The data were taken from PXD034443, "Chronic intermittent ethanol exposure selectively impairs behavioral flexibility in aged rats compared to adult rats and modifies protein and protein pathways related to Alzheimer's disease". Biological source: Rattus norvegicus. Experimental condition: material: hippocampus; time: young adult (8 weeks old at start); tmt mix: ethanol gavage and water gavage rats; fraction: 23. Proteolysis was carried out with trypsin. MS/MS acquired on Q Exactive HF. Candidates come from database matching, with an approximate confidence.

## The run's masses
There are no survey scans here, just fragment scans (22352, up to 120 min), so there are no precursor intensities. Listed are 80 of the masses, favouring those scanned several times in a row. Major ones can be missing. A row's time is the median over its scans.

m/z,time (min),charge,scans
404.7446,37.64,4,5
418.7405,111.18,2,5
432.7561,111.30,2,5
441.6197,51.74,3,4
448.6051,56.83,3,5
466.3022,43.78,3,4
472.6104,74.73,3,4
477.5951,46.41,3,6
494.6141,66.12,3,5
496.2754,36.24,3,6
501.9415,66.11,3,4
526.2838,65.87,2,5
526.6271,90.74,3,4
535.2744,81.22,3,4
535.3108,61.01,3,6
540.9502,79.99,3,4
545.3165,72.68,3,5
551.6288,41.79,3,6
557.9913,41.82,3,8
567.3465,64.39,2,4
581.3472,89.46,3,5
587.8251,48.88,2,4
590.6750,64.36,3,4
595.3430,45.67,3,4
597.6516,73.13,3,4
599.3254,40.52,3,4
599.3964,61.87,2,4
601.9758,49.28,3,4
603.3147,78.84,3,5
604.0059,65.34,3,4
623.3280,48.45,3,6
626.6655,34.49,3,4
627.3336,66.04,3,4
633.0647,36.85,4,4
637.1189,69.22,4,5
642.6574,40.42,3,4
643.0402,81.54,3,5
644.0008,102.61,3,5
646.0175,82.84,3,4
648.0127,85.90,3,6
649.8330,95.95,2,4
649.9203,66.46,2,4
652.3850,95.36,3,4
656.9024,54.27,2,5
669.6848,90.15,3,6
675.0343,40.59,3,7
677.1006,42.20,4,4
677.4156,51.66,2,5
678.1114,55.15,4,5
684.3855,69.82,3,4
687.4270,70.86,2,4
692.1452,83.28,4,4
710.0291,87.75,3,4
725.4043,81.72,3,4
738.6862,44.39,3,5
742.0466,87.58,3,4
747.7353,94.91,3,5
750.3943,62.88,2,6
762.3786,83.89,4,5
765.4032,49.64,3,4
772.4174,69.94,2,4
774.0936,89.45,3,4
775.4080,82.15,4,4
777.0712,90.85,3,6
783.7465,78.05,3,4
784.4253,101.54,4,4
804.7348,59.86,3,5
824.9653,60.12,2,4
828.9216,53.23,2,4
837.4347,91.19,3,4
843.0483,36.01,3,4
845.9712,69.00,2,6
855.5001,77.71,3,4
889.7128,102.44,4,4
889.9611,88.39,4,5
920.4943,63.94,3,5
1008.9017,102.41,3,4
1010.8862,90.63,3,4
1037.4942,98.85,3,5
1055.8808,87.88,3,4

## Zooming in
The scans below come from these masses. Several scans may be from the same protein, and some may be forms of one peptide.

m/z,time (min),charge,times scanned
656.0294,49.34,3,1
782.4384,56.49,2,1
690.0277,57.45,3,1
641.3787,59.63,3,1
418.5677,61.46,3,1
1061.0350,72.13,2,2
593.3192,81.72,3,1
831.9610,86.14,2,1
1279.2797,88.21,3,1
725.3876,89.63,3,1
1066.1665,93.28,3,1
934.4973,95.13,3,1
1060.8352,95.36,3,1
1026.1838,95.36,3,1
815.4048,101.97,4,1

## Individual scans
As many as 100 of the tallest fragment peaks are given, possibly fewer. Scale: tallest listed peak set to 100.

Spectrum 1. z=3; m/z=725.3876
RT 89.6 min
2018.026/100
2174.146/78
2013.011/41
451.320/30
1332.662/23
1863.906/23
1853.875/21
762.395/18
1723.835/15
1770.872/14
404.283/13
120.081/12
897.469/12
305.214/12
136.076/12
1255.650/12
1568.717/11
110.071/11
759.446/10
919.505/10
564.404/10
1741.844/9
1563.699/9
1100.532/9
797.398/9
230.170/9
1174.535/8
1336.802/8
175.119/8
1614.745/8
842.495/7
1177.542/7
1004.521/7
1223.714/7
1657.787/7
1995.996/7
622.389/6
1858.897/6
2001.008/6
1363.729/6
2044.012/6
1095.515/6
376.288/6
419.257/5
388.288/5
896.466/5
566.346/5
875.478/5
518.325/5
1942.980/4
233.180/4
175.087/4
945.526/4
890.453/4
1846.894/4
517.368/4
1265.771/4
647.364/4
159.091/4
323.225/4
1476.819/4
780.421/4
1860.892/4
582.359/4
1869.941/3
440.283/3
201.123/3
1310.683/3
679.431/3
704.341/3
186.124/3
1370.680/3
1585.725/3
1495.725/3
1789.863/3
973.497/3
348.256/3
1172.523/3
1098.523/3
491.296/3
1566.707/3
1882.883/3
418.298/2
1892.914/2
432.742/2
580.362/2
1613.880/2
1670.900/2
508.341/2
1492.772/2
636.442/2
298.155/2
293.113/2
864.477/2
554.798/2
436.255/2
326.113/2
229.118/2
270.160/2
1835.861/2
Match: none found

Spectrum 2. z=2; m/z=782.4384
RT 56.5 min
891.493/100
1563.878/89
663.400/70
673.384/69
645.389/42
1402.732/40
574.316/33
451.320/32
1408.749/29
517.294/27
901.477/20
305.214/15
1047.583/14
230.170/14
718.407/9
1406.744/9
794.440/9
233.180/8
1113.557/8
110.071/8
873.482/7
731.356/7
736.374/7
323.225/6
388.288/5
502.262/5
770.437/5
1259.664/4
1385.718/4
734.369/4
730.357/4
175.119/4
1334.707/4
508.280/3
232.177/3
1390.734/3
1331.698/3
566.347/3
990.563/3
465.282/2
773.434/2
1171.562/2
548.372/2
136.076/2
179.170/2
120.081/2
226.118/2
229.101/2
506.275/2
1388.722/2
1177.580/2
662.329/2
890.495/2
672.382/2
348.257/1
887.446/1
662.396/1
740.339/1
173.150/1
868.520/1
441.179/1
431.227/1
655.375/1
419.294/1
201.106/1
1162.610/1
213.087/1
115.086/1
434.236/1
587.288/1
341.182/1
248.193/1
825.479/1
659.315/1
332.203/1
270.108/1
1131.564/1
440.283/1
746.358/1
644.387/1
Match: [TMTpro]-PDGVPMPDK[TMTpro], probability 99%
Source protein: Phosphoglycerate kinase 1 (Pgk1, P16617)
Annotation: 201.106 is internal PM-CO | 213.087 is internal PD | 229.101 is internal PM | 305.214 is intact tag | 441.179 is internal PMPD | 451.320 is y1 | 517.294 is b2 | 566.347 is y2 | 574.316 is b3 | 645.389 is y3-H2O | 655.375 is b4-H2O | 663.400 is y3 | 673.384 is b4 | 770.437 is b5 | 773.434 is precursor-H2O^2+ | 794.440 is y4 | 873.482 is y5-H2O | 891.493 is y5 | 901.477 is b6 | 990.563 is y6 | 1047.583 is y7 | 1113.557 is b8 | 1162.610 is y8 | 1563.878 is precursor

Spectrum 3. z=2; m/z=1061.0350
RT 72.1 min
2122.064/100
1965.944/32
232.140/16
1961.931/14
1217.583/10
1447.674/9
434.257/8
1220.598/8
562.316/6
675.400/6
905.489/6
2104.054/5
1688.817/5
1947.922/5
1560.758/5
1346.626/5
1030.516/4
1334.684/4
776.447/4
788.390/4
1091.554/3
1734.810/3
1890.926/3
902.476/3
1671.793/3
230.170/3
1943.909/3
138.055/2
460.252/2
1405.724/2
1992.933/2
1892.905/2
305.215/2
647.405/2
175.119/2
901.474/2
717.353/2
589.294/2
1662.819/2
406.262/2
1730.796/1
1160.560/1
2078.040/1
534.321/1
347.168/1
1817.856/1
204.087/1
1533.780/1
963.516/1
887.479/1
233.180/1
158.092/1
Match: [TMTpro]-EQLTEGEEIAQEIDGR, probability 99%
Source protein: Rho GTPase-activating protein 35 (Arhgap35, P81128)
Annotation: 158.092 is y1-NH3 | 175.119 is y1 | 232.140 is y2 | 305.215 is intact tag | 347.168 is y3 | 406.262 is a1 | 434.257 is b1 | 460.252 is y4 | 534.321 is a2 | 562.316 is b2 | 589.294 is y5 | 647.405 is a3 | 675.400 is b3 | 717.353 is y6 | 776.447 is b4 | 788.390 is y7 | 887.479 is b5-H2O | 901.474 is y8 | 905.489 is b5 | 1030.516 is y9 | 1091.554 is b7 | 1220.598 is b8

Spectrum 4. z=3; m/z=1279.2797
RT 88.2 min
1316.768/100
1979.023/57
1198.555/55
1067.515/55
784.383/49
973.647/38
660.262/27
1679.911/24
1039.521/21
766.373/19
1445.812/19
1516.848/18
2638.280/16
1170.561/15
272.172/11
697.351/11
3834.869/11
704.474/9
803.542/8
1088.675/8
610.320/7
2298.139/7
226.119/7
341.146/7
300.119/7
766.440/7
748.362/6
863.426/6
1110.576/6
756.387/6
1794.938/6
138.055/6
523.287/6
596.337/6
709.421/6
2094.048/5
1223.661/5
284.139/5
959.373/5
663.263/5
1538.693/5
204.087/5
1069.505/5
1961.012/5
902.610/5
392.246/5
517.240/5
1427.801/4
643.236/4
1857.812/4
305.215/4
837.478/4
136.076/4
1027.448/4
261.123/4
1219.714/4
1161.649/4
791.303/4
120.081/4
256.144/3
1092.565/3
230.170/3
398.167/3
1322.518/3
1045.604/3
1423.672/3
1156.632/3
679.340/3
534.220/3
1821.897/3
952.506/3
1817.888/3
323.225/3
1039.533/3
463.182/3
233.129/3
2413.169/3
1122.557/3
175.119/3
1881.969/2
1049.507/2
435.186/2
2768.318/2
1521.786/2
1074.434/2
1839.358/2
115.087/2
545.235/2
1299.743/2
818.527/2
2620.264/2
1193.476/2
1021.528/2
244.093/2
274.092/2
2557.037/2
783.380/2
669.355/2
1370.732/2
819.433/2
Match: [TMTpro]-SMSSSPWMPQDGFDPSDYAEPMDAVVK[TMTpro]PR, probability 99%
Source protein: Rho GTPase-activating protein 35 (Arhgap35, P81128)
Annotation: 120.081 is Imm-F | 136.076 is Imm-Y | 175.119 is y1 | 226.119 is internal PQ | 244.093 is internal QD | 256.144 is internal PW-CO | 272.172 is y2 | 284.139 is internal PW | 300.119 is internal DPS | 305.215 is intact tag | 341.146 is internal PQD | 392.246 is b1 | 398.167 is internal PQDG | 463.182 is internal PSDY | 523.287 is b2 | 534.220 is internal PSDYA | 545.235 is internal PQDGF | 610.320 is b3 | 660.262 is internal PQDGFD | 663.263 is internal PSDYAE | 669.355 is a4 | 679.340 is b4-H2O | 697.351 is b4 | 704.474 is y3 | 756.387 is a5 | 766.373 is b5-H2O | 784.383 is b5 | 803.542 is y4 | 863.426 is b6-H2O | 902.610 is y5 | 973.647 is y6 | 1039.521 is a7 | 1049.507 is b7-H2O | 1067.515 is b7 | 1088.675 is y7 | 1170.561 is a8 | 1198.555 is b8 | 1219.714 is y8 | 1299.743 is y9-NH3 | 1316.768 is y9 | 1423.672 is b10 | 1427.801 is y10-H2O | 1445.812 is y10 | 1516.848 is y11 | 1538.693 is b11 | 1679.911 is y12 | 1794.938 is y13 | 1857.812 is b14 | 1881.969 is y14 | 1961.012 is y15-H2O | 1979.023 is y15 | 2094.048 is y16 | 2298.139 is y18 | 2413.169 is y19 | 2620.264 is y21-H2O | 2638.280 is y21

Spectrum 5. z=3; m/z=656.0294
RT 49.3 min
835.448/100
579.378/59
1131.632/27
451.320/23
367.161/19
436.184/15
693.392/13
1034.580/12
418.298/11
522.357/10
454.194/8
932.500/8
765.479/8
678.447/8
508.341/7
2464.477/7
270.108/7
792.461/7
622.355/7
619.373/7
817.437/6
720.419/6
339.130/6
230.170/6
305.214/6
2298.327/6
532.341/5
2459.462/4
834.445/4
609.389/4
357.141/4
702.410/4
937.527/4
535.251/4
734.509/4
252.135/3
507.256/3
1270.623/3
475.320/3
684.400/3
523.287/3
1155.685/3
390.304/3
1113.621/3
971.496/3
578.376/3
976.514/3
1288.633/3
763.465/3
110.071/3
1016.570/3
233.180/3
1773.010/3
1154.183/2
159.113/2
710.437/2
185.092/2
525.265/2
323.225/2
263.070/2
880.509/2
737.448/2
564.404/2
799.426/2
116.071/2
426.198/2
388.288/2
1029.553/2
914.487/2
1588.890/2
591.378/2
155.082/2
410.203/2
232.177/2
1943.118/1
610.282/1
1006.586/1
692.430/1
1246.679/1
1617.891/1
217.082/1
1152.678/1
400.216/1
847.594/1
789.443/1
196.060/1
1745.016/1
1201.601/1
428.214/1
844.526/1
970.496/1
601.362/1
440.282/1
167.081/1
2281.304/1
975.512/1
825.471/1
Match: [TMTpro]-IGGSTDPPGDSVGAK[TMTpro], probability 99%
Source protein: Similar to CLIP-170-related protein (Predicted) (Clip3, A6J9W1)
Annotation: 155.082 is internal PG | 217.082 is internal TD | 252.135 is internal PPG | 270.108 is internal PGD | 305.214 is intact tag | 357.141 is internal PGDS | 367.161 is internal DPPG | 390.304 is a1 | 418.298 is b1 | 451.320 is y1 | 454.194 is internal PPGDS | 475.320 is b2 | 522.357 is y2 | 532.341 is b3 | 579.378 is y3 | 591.378 is a4 | 601.362 is b4-H2O | 619.373 is b4 | 678.447 is y4 | 692.430 is a5 | 702.410 is b5-H2O | 720.419 is b5 | 765.479 is y5 | 817.437 is b6-H2O | 835.448 is b6 | 880.509 is y6 | 914.487 is b7-H2O | 932.500 is b7 | 937.527 is y7 | 1016.570 is y8-H2O | 1029.553 is b8 | 1034.580 is y8 | 1113.621 is y9-H2O | 1131.632 is y9 | 1201.601 is b10 | 1270.623 is b11-H2O | 1288.633 is b11

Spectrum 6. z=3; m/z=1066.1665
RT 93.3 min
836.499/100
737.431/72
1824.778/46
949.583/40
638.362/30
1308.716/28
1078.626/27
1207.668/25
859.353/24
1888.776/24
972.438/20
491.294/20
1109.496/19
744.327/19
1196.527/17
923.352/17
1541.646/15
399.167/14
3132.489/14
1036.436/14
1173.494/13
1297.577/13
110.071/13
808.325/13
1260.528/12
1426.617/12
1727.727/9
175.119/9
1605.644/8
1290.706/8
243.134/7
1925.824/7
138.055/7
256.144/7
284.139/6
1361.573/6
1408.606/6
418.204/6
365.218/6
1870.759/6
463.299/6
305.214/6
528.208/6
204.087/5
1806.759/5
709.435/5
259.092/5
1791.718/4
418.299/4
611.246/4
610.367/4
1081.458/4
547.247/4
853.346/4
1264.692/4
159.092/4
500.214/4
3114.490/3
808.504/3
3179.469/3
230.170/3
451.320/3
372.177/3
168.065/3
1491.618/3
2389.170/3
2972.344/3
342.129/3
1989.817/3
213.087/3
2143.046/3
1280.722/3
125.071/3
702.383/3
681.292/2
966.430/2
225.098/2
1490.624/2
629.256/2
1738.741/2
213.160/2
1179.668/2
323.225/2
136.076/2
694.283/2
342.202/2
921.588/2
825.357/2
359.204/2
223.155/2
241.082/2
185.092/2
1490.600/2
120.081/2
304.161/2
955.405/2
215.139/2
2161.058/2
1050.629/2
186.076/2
Match: [TMTpro]-WFVVLEETPWDETSHIDNM[Oxidation]ENER, probability 99%
Source protein: Rho GTPase-activating protein 35 (Arhgap35, P81128)
Annotation: 110.071 is Imm-H | 120.081 is Imm-F | 159.092 is Imm-W | 175.119 is y1 | 213.160 is internal VL | 215.139 is internal LE-CO | 225.098 is internal SH | 241.082 is internal EE-H2O | 243.134 is internal LE | 256.144 is internal PW-CO | 259.092 is internal EE | 284.139 is internal PW | 304.161 is y2 | 305.214 is intact tag | 342.202 is internal VLE | 372.177 is internal LEE | 399.167 is internal PWD | 418.204 is y3 | 463.299 is a1 | 491.294 is b1 | 500.214 is internal TPWD | 528.208 is internal PWDE | 547.247 is y4 | 610.367 is a2 | 629.256 is internal PWDET | 638.362 is b2 | 681.292 is y11^2+ | 694.283 is y5 | 709.435 is a3 | 737.431 is b3 | 744.327 is y6-CH4SO | 808.325 is y6 | 808.504 is a4 | 836.499 is b4 | 859.353 is y7-CH4SO | 921.588 is a5 | 923.352 is y7 | 949.583 is b5 | 972.438 is y8-CH4SO | 1036.436 is y8 | 1050.629 is a6 | 1078.626 is b6 | 1109.496 is y9-CH4SO | 1173.494 is y9 | 1179.668 is a7 | 1196.527 is y10-CH4SO | 1207.668 is b7 | 1260.528 is y10 | 1280.722 is a8 | 1290.706 is b8-H2O | 1297.577 is y11-CH4SO | 1308.716 is b8 | 1361.573 is y11 | 1426.617 is y12-CH4SO | 1490.624 is y12 | 1491.618 is y12 M+1 | 1541.646 is y13-CH4SO | 1605.644 is y13 | 1727.727 is y14-CH4SO | 1791.718 is y14 | 1824.778 is y15-CH4SO | 1870.759 is y15-H2O | 1888.776 is y15 | 1925.824 is y16-CH4SO | 1989.817 is y16 | 2143.046 is b15-H2O | 2161.058 is b15 | 2389.170 is b17

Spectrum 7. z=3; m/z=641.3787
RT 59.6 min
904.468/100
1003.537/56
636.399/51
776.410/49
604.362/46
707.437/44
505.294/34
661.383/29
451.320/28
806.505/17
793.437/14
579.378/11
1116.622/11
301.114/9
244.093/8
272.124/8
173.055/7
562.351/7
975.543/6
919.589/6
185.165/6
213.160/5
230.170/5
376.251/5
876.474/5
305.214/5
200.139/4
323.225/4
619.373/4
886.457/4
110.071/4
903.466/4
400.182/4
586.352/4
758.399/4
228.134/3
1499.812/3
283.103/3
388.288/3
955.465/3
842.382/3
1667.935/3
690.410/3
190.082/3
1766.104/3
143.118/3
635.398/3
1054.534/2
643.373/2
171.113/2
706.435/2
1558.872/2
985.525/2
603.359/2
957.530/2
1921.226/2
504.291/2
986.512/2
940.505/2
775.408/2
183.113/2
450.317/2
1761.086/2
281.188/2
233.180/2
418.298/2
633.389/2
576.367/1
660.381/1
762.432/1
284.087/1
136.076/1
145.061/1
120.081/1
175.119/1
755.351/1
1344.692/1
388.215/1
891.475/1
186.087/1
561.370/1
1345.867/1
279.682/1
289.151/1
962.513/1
Match: [TMTpro]-AEVGDQVLVAGQK[TMTpro], probability 99%
Source protein: Similar to CLIP-170-related protein (Predicted) (Clip3, A6J9W1)
Annotation: 143.118 is internal VA-CO | 145.061 is internal GD-CO | 171.113 is internal VA | 173.055 is internal GD | 185.165 is internal VL-CO | 186.087 is internal GQ | 200.139 is internal QV-CO | 213.160 is internal VL | 228.134 is internal QV | 244.093 is internal DQ | 272.124 is internal VGD | 301.114 is internal GDQ | 305.214 is intact tag | 376.251 is b1 | 400.182 is internal VGDQ | 451.320 is y1 | 505.294 is b2 | 561.370 is y2-H2O | 562.351 is y2-NH3 | 576.367 is a3 | 579.378 is y2 | 586.352 is b3-H2O | 604.362 is b3 | 619.373 is y3-NH3 | 633.389 is a4 | 636.399 is y3 | 643.373 is b4-H2O | 661.383 is b4 | 690.410 is y4-NH3 | 707.437 is y4 | 758.399 is b5-H2O | 776.410 is b5 | 806.505 is y5 | 876.474 is a6 | 886.457 is b6-H2O | 904.468 is b6 | 919.589 is y6 | 975.543 is a7 | 985.525 is b7-H2O | 986.512 is b7-NH3 | 1003.537 is b7 | 1116.622 is b8

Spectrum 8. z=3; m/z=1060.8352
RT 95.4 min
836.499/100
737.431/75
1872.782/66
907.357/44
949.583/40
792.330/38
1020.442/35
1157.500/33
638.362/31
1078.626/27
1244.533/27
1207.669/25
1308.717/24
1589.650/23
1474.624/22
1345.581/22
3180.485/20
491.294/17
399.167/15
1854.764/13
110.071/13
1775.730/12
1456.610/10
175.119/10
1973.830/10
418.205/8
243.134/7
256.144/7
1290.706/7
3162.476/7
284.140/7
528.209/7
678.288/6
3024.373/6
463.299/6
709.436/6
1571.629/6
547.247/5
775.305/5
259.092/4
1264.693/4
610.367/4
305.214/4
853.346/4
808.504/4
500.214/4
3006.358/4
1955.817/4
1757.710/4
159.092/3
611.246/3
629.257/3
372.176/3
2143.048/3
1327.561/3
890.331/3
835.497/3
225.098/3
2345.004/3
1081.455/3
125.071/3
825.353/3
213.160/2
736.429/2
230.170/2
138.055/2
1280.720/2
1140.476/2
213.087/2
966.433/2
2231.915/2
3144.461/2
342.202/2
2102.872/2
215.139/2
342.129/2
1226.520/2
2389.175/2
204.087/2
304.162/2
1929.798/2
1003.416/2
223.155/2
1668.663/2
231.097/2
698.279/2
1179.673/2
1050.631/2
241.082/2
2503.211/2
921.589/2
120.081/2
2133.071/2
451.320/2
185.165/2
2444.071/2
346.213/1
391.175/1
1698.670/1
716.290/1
Compared with scan 6, the neutral mass is about 15.99 Da lighter. The peaks in common include that scan's b6, b7, b8, b17, y1, y2, y3 and y4. Moved by the same mass: that scan's y5 to 678.288, y6 to 792.330, y7 to 907.357, y8 to 1020.442, y9 to 1157.500.
Match: [TMTpro]-WFVVLEETPWDETSHIDNMENER, probability 99%
Source protein: Rho GTPase-activating protein 35 (Arhgap35, P81128)
Annotation: 110.071 is Imm-H | 120.081 is Imm-F | 159.092 is Imm-W | 175.119 is y1 | 185.165 is internal VL-CO | 213.087 is internal ET-H2O | 213.160 is internal VL | 215.139 is internal LE-CO | 225.098 is internal SH | 231.097 is internal ET | 241.082 is internal EE-H2O | 243.134 is internal LE | 256.144 is internal PW-CO | 259.092 is internal EE | 284.140 is internal PW | 304.162 is y2 | 305.214 is intact tag | 342.202 is internal VLE | 346.213 is internal FVV | 372.176 is internal LEE | 399.167 is internal PWD | 418.205 is y3 | 463.299 is a1 | 491.294 is b1 | 500.214 is internal TPWD | 528.209 is internal PWDE | 547.247 is y4 | 610.367 is a2 | 629.257 is internal PWDET | 638.362 is b2 | 678.288 is y5 | 709.436 is a3 | 716.290 is internal PWDETS | 737.431 is b3 | 775.305 is y6-NH3 | 792.330 is y6 | 808.504 is a4 | 836.499 is b4 | 890.331 is y7-NH3 | 907.357 is y7 | 921.589 is a5 | 949.583 is b5 | 1003.416 is y8-NH3 | 1020.442 is y8 | 1050.631 is a6 | 1078.626 is b6 | 1140.476 is y9-NH3 | 1157.500 is y9 | 1179.673 is a7 | 1207.669 is b7 | 1226.520 is y10-H2O | 1244.533 is y10 | 1280.720 is a8 | 1290.706 is b8-H2O | 1308.717 is b8 | 1327.561 is y11-H2O | 1345.581 is y11 | 1456.610 is y12-H2O | 1474.624 is y12 | 1571.629 is y13-H2O | 1589.650 is y13 | 1757.710 is y14-H2O | 1775.730 is y14 | 1854.764 is y15-H2O | 1872.782 is y15 | 1955.817 is y16-H2O | 1973.830 is y16 | 2102.872 is y17 | 2143.048 is b15-H2O | 2231.915 is y18 | 2345.004 is y19 | 2389.175 is b17 | 2444.071 is y20 | 2503.211 is b18 | 3006.358 is b22 | 3180.485 is precursor

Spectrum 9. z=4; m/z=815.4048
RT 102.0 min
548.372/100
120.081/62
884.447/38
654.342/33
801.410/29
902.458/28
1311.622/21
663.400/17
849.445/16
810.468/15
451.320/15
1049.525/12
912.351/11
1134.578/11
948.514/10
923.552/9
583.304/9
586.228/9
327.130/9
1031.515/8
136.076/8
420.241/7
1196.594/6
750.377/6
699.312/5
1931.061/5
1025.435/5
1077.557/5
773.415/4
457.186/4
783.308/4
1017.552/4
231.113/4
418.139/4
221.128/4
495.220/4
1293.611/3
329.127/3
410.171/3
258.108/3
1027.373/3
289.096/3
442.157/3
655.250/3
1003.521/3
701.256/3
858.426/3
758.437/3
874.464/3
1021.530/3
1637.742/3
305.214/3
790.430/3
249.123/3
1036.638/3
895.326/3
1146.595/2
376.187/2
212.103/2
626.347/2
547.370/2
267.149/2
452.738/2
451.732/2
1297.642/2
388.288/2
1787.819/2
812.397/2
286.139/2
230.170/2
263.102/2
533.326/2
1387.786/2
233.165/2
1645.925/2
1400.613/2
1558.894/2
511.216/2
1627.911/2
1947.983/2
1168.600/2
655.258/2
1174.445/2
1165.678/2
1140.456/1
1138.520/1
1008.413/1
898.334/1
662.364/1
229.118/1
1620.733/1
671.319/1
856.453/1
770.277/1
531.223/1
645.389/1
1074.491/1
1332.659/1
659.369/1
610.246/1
Match: [TMTpro]-DYAFTFFDPNDPAC[Carbamidomethyl]QEILFDPK[TMTpro], probability 99%
Source protein: Similar to CLIP-170-related protein (Predicted) (Clip3, A6J9W1)
Annotation: 120.081 is Imm-F | 136.076 is Imm-Y | 212.103 is internal PN | 221.128 is internal FT-CO | 231.113 is internal FT-H2O | 249.123 is internal FT | 258.108 is internal QE | 263.102 is internal FD | 289.096 is internal C[Carbamidomethyl]Q | 305.214 is intact tag | 327.130 is internal DPN | 329.127 is internal PAC[Carbamidomethyl] | 376.187 is internal LFD | 410.171 is internal FFD | 418.139 is internal C[Carbamidomethyl]QE | 420.241 is b1 | 442.157 is internal DPND | 451.320 is y1 | 457.186 is internal PAC[Carbamidomethyl]Q | 495.220 is internal PNDPA | 511.216 is internal TFFD | 531.223 is internal C[Carbamidomethyl]QEI | 548.372 is y2 | 583.304 is b2 | 586.228 is internal PAC[Carbamidomethyl]QE | 626.347 is a3 | 645.389 is y3-H2O | 654.342 is b3 | 655.250 is internal PNDPAC[Carbamidomethyl] | 663.400 is y3 | 699.312 is internal PAC[Carbamidomethyl]QEI | 773.415 is a4 | 801.410 is b4 | 810.468 is y4 | 874.464 is a5 | 884.447 is b5-H2O | 902.458 is b5 | 923.552 is y5 | 1021.530 is a6 | 1031.515 is b6-H2O | 1036.638 is y6 | 1049.525 is b6 | 1165.678 is y7 | 1168.600 is a7 | 1196.594 is b7 | 1293.611 is b8-H2O | 1311.622 is b8 | 1637.742 is b11 | 1787.819 is b13-H2O | 1947.983 is y14

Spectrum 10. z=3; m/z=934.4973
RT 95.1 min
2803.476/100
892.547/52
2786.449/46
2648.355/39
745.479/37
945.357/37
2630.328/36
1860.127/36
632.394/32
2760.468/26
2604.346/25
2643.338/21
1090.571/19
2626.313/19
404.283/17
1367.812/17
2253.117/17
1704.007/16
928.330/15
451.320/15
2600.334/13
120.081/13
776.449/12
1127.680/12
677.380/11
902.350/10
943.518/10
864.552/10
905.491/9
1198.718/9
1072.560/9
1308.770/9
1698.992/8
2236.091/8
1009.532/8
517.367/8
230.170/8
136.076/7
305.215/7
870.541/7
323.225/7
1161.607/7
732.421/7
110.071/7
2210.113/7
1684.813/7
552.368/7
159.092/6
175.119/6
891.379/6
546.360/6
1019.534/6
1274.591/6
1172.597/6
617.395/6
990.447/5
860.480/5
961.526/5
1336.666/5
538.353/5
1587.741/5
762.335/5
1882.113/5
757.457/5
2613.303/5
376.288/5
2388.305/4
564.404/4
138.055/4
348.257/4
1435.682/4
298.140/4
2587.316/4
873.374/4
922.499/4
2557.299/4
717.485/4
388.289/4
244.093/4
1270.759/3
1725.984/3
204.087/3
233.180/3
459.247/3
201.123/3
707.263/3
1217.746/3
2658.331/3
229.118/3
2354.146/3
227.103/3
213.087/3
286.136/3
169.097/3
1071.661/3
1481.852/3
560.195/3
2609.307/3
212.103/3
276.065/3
Match: [TMTpro]-VGSEVENAC[Carbamidomethyl]ANPAAGTVILLENLR, probability 90%
Source protein: Phosphoglycerate kinase 1 (Pgk1, P16617)
Annotation: 175.119 is y1 | 305.215 is intact tag | 376.288 is a1 | 404.283 is b1 | 677.380 is b4 | 732.421 is y14-NH3^2+ | 757.457 is y6 | 776.449 is b5 | 870.541 is y7 | 905.491 is b6 | 1019.534 is b7 | 1072.560 is b8-H2O | 1090.571 is b8 | 1127.680 is y10 | 1198.718 is y11 | 1435.682 is b11

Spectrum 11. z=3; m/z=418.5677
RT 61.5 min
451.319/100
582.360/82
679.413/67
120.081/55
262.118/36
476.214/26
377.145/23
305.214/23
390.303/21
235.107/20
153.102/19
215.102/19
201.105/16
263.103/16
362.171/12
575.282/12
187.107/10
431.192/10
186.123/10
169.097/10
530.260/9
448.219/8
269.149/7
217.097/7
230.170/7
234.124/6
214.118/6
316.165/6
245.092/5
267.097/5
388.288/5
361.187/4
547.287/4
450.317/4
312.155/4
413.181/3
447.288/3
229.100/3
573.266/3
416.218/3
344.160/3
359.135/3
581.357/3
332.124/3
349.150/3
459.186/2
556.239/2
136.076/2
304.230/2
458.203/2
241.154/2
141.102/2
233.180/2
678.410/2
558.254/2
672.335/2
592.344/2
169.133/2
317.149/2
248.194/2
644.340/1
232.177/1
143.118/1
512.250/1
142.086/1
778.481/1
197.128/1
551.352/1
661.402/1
Match: VDFNVPMK[TMTpro], probability 99%
Source protein: Phosphoglycerate kinase 1 (Pgk1, P16617)
Annotation: 120.081 is Imm-F | 169.133 is internal VP-CO | 186.123 is internal NV-CO | 187.107 is a2 | 197.128 is internal VP | 201.105 is internal PM-CO | 214.118 is internal NV | 215.102 is b2 | 229.100 is internal PM | 234.124 is internal FN-CO | 235.107 is internal DF-CO | 262.118 is internal FN | 263.103 is internal DF | 305.214 is intact tag | 344.160 is b3-H2O | 361.187 is internal FNV | 362.171 is b3 | 377.145 is internal DFN | 448.219 is a4 | 451.319 is y1 | 458.203 is b4-H2O | 459.186 is b4-NH3 | 476.214 is b4 | 547.287 is a5 | 558.254 is b5-NH3 | 575.282 is b5 | 582.360 is y2 | 644.340 is a6 | 661.402 is y3-H2O | 672.335 is b6 | 679.413 is y3 | 778.481 is y4

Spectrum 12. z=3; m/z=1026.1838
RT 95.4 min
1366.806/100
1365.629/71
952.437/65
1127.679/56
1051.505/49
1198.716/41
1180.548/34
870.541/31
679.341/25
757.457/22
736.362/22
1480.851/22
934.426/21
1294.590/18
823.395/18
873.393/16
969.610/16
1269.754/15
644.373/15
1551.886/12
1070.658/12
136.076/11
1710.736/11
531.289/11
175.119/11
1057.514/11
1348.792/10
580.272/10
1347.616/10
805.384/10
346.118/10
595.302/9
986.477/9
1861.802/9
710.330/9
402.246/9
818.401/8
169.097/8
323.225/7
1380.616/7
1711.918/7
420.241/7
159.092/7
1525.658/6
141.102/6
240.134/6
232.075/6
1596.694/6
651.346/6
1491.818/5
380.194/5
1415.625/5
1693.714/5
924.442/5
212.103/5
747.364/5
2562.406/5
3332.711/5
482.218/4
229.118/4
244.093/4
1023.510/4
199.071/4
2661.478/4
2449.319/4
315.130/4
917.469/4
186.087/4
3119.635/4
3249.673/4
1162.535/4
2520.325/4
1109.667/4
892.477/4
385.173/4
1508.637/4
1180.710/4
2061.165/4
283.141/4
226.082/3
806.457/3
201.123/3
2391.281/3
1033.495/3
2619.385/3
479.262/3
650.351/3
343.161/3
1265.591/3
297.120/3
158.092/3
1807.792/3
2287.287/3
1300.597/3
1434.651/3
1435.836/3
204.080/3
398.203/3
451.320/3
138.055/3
Compared with scan 10, this peptide measures about 275.06 Da heavier. Shared peaks include that scan's y1, y6, y7, y10 and y11. Shifted by that mass: scan 10's b1 to 679.341 (b3 here), b4 to 952.437 (b6 here), b5 to 1051.505 (b7 here), b6 to 1180.548 (b8 here), b7 to 1294.590 (b9 here).
Match: [TMTpro]-DC[Carbamidomethyl]VGSEVENAC[Carbamidomethyl]ANPAAGTVILLENLR, probability 99%
Source protein: Phosphoglycerate kinase 1 (Pgk1, P16617)
Annotation: 141.102 is internal PA-CO | 158.092 is y1-NH3 | 169.097 is internal PA | 175.119 is y1 | 186.087 is internal NA | 201.123 is internal TV | 204.080 is internal AC[Carbamidomethyl]-CO | 212.103 is internal NP | 226.082 is internal EN-H2O | 229.118 is internal EV | 232.075 is internal AC[Carbamidomethyl] | 240.134 is internal PAA | 244.093 is internal EN | 283.141 is internal ANP | 297.120 is internal ENA-H2O | 315.130 is internal ENA | 343.161 is internal VEN | 346.118 is internal NAC[Carbamidomethyl] | 398.203 is internal PAAGT | 402.246 is y3 | 420.241 is b1 | 531.289 is y4 | 580.272 is b2 | 644.373 is y5 | 651.346 is a3 | 679.341 is b3 | 736.362 is b4 | 757.457 is y6 | 805.384 is b5-H2O | 823.395 is b5 | 870.541 is y7 | 924.442 is a6 | 934.426 is b6-H2O | 952.437 is b6 | 969.610 is y8 | 1023.510 is a7 | 1033.495 is b7-H2O | 1051.505 is b7 | 1070.658 is y9 | 1109.667 is y10-H2O | 1127.679 is y10 | 1162.535 is b8-H2O | 1180.548 is b8 | 1180.710 is y11-H2O | 1198.716 is y11 | 1269.754 is y12 | 1294.590 is b9 | 1347.616 is b10-H2O | 1348.792 is y13-H2O | 1365.629 is b10 | 1366.806 is y13 | 1480.851 is y14 | 1508.637 is b11-NH3 | 1525.658 is b11 | 1551.886 is y15 | 1596.694 is b12 | 1693.714 is b13-NH3 | 1710.736 is b13 | 1711.918 is y16 | 1807.792 is b14 | 1861.802 is b15-NH3

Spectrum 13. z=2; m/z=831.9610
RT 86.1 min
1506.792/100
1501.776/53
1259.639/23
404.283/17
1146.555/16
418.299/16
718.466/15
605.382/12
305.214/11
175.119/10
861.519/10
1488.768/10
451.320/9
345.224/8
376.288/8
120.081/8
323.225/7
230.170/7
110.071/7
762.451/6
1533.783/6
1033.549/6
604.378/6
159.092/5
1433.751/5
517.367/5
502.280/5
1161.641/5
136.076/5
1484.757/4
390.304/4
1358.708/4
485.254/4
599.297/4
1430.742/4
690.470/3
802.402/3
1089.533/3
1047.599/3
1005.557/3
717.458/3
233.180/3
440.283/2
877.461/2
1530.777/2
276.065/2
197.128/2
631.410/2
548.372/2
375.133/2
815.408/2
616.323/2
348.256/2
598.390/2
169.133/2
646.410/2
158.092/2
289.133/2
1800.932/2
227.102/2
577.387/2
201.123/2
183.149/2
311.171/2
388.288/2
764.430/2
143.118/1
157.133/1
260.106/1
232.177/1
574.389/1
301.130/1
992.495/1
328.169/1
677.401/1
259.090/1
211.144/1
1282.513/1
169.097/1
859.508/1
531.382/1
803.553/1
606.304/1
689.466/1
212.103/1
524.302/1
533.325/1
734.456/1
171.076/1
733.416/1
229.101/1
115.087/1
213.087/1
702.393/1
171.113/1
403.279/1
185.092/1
Match: [TMTpro]-VIGGMVWNPVMR, probability 99%
Source protein: protein-tyrosine-phosphatase (Ptpn3, A0ABK0L0K4)
Annotation: 158.092 is y1-NH3 | 159.092 is Imm-W | 175.119 is y1 | 289.133 is y2-NH3 | 305.214 is intact tag | 311.171 is internal NPV | 328.169 is internal PVM | 376.288 is a1 | 404.283 is b1 | 485.254 is y4-NH3 | 502.280 is y4 | 517.367 is b2 | 574.389 is b3 | 599.297 is y5-NH3 | 616.323 is y5 | 631.410 is b4 | 734.456 is a5 | 762.451 is b5 | 802.402 is y6 | 861.519 is b6 | 1047.599 is b7 | 1089.533 is y9 | 1146.555 is y10 | 1161.641 is b8 | 1259.639 is y11

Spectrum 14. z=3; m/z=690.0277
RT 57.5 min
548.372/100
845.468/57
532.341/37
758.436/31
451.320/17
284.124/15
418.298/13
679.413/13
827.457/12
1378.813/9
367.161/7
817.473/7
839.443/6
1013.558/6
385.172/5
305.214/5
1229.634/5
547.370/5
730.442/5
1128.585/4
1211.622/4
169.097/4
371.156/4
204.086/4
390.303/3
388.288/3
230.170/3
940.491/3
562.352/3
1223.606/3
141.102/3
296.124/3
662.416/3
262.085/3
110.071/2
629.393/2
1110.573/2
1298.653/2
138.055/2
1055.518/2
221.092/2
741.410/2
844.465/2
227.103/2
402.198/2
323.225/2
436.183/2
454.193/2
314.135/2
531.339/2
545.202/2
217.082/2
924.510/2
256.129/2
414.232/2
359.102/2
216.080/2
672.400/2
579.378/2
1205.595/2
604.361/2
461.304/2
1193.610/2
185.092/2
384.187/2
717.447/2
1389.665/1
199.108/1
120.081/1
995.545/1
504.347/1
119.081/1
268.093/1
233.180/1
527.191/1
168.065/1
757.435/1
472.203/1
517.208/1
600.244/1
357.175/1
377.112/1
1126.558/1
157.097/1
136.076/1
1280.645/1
Match: [TMTpro]-INPESPADTC[Carbamidomethyl]MPK[TMTpro], probability 99%
Source protein: protein-tyrosine-phosphatase (Ptpn3, A0ABK0L0K4)
Annotation: 141.102 is internal PA-CO | 157.097 is internal SP-CO | 169.097 is internal PA | 185.092 is internal SP | 199.108 is internal PE-CO | 217.082 is internal ES | 227.103 is internal PE | 256.129 is internal SPA | 262.085 is internal TC[Carbamidomethyl] | 284.124 is internal PAD | 296.124 is internal PES-H2O | 305.214 is intact tag | 314.135 is internal PES | 359.102 is internal DTC[Carbamidomethyl]-H2O | 371.156 is internal SPAD | 377.112 is internal DTC[Carbamidomethyl] | 385.172 is internal ESPA | 390.303 is a1 | 418.298 is b1 | 451.320 is y1 | 504.347 is a2 | 532.341 is b2 | 545.202 is internal PADTC[Carbamidomethyl] | 548.372 is y2 | 629.393 is b3 | 679.413 is y3 | 730.442 is a4 | 741.410 is b4-NH3 | 758.436 is b4 | 817.473 is a5 | 827.457 is b5-H2O | 839.443 is y4 | 845.468 is b5 | 924.510 is b6-H2O | 940.491 is y5 | 995.545 is b7-H2O | 1013.558 is b7 | 1055.518 is y6 | 1110.573 is b8-H2O | 1126.558 is y7 | 1128.585 is b8 | 1205.595 is y8-H2O | 1211.622 is b9-H2O | 1223.606 is y8 | 1229.634 is b9 | 1389.665 is b10

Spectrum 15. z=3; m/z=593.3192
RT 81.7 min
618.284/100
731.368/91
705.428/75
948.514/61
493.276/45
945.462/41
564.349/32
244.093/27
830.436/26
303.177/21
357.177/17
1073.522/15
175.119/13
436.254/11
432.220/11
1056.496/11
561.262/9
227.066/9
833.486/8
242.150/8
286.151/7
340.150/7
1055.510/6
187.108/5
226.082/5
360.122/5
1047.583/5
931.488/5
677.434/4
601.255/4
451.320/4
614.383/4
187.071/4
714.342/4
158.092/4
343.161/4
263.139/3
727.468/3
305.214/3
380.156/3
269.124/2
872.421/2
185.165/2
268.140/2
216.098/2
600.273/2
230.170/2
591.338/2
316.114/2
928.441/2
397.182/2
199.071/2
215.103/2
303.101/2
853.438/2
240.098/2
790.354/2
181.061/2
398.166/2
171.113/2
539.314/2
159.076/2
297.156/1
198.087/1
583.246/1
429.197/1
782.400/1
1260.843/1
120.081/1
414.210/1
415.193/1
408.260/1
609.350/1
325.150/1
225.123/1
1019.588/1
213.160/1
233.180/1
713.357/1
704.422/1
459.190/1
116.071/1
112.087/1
Match: [TMTpro]-MGVIQDVLGEEQR, probability 99%
Source protein: Rho GTPase-activating protein 35 (Arhgap35, P81128)
Annotation: 112.087 is Imm-R-NH3 | 158.092 is y1-NH3 | 159.076 is internal GE-CO | 171.113 is internal LG | 175.119 is y1 | 185.165 is internal VI-CO | 187.071 is internal GE | 187.108 is internal DV-CO | 213.160 is internal VI | 215.103 is internal DV | 216.098 is internal QD-CO | 242.150 is internal IQ | 244.093 is internal QD | 286.151 is y2-NH3 | 303.177 is y2 | 305.214 is intact tag | 316.114 is internal GEE | 343.161 is internal QDV | 357.177 is internal IQD | 408.260 is a1 | 414.210 is y3-H2O | 415.193 is y3-NH3 | 429.197 is internal LGEE | 432.220 is y3 | 436.254 is b1 | 493.276 is b2 | 561.262 is y4 | 564.349 is a3 | 600.273 is y5-H2O | 601.255 is y5-NH3 | 618.284 is y5 | 677.434 is a4 | 705.428 is b4 | 713.357 is y6-H2O | 714.342 is y6-NH3 | 731.368 is y6 | 830.436 is y7 | 833.486 is b5 | 928.441 is y8-NH3 | 931.488 is b6-NH3 | 945.462 is y8 | 948.514 is b6 | 1019.588 is a7 | 1047.583 is b7 | 1055.510 is y9-H2O | 1056.496 is y9-NH3 | 1073.522 is y9

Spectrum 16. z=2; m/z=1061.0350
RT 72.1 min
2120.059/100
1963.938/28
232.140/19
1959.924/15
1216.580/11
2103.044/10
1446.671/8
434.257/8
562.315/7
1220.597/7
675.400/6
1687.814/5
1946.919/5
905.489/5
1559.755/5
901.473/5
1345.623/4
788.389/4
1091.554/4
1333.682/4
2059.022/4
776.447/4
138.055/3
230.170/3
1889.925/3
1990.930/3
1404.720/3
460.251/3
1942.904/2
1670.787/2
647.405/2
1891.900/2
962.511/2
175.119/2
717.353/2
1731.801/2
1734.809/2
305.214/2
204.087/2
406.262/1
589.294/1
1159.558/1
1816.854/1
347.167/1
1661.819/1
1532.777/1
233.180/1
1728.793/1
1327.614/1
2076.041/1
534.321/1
The same precursor as scan 3 and at about the same time. Recurring here: that scan's y1, y2, y3, y4, y5, y6, y7 and y8.
Match: [TMTpro]-EQLTEGEEIAQEIDGR, probability 99%
Source protein: Rho GTPase-activating protein 35 (Arhgap35, P81128)
Annotation: 175.119 is y1 | 232.140 is y2 | 305.214 is intact tag | 347.167 is y3 | 406.262 is a1 | 434.257 is b1 | 460.251 is y4 | 534.321 is a2 | 562.315 is b2 | 589.294 is y5 | 647.405 is a3 | 675.400 is b3 | 717.353 is y6 | 776.447 is b4 | 788.389 is y7 | 901.473 is y8 | 905.489 is b5 | 962.511 is b6 | 1091.554 is b7 | 1159.558 is y10 | 1216.580 is y11 | 1220.597 is b8 | 1327.614 is y12-H2O | 1333.682 is b9 | 1345.623 is y12 | 1404.720 is b10 | 1446.671 is y13 | 1532.777 is b11 | 1559.755 is y14 | 1661.819 is b12 | 1670.787 is y15-NH3 | 1687.814 is y15 | 1889.925 is b14

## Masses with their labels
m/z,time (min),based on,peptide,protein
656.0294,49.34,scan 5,[TMTpro]-IGGSTDPPGDSVGAK[TMTpro],Clip3
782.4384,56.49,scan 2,[TMTpro]-PDGVPMPDK[TMTpro],Pgk1
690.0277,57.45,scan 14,[TMTpro]-INPESPADTC[Carbamidomethyl]MPK[TMTpro],Ptpn3
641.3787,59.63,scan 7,[TMTpro]-AEVGDQVLVAGQK[TMTpro],Clip3
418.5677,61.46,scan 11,VDFNVPMK[TMTpro],Pgk1
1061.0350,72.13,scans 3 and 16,[TMTpro]-EQLTEGEEIAQEIDGR,Arhgap35
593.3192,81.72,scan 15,[TMTpro]-MGVIQDVLGEEQR,Arhgap35
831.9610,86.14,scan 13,[TMTpro]-VIGGMVWNPVMR,Ptpn3
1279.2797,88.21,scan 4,[TMTpro]-SMSSSPWMPQDGFDPSDYAEPMDAVVK[TMTpro]PR,Arhgap35
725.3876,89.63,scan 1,unknown,-
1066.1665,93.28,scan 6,[TMTpro]-WFVVLEETPWDETSHIDNM[Oxidation]ENER,Arhgap35
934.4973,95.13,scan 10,[TMTpro]-VGSEVENAC[Carbamidomethyl]ANPAAGTVILLENLR,Pgk1
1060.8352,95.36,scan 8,[TMTpro]-WFVVLEETPWDETSHIDNMENER,Arhgap35
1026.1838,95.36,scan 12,[TMTpro]-DC[Carbamidomethyl]VGSEVENAC[Carbamidomethyl]ANPAAGTVILLENLR,Pgk1
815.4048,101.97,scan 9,[TMTpro]-DYAFTFFDPNDPAC[Carbamidomethyl]QEILFDPK[TMTpro],Clip3

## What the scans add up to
- Scans 2, 10, 11 and 12: 4 peptides of Phosphoglycerate kinase 1 (Pgk1, P16617). These scans cover residues 23-30, 67-75 and 98-123 of its 417 residues.
- Scans 3, 4, 6, 8, 15 and 16: 4 peptides of Rho GTPase-activating protein 35 (Arhgap35, P81128). These scans cover residues 379-401, 517-529, 903-918 and 1070-1098 of its 1499 residues.
- Scans 5, 7 and 9: 3 peptides of Similar to CLIP-170-related protein (Predicted) (Clip3, A6J9W1). These scans cover residues 54-75, 416-428 and 485-499 of its 547 residues.
- Scans 13 and 14: 2 peptides of protein-tyrosine-phosphatase (Ptpn3, A0ABK0L0K4). These scans cover residues 467-478 and 663-675 of its 1036 residues.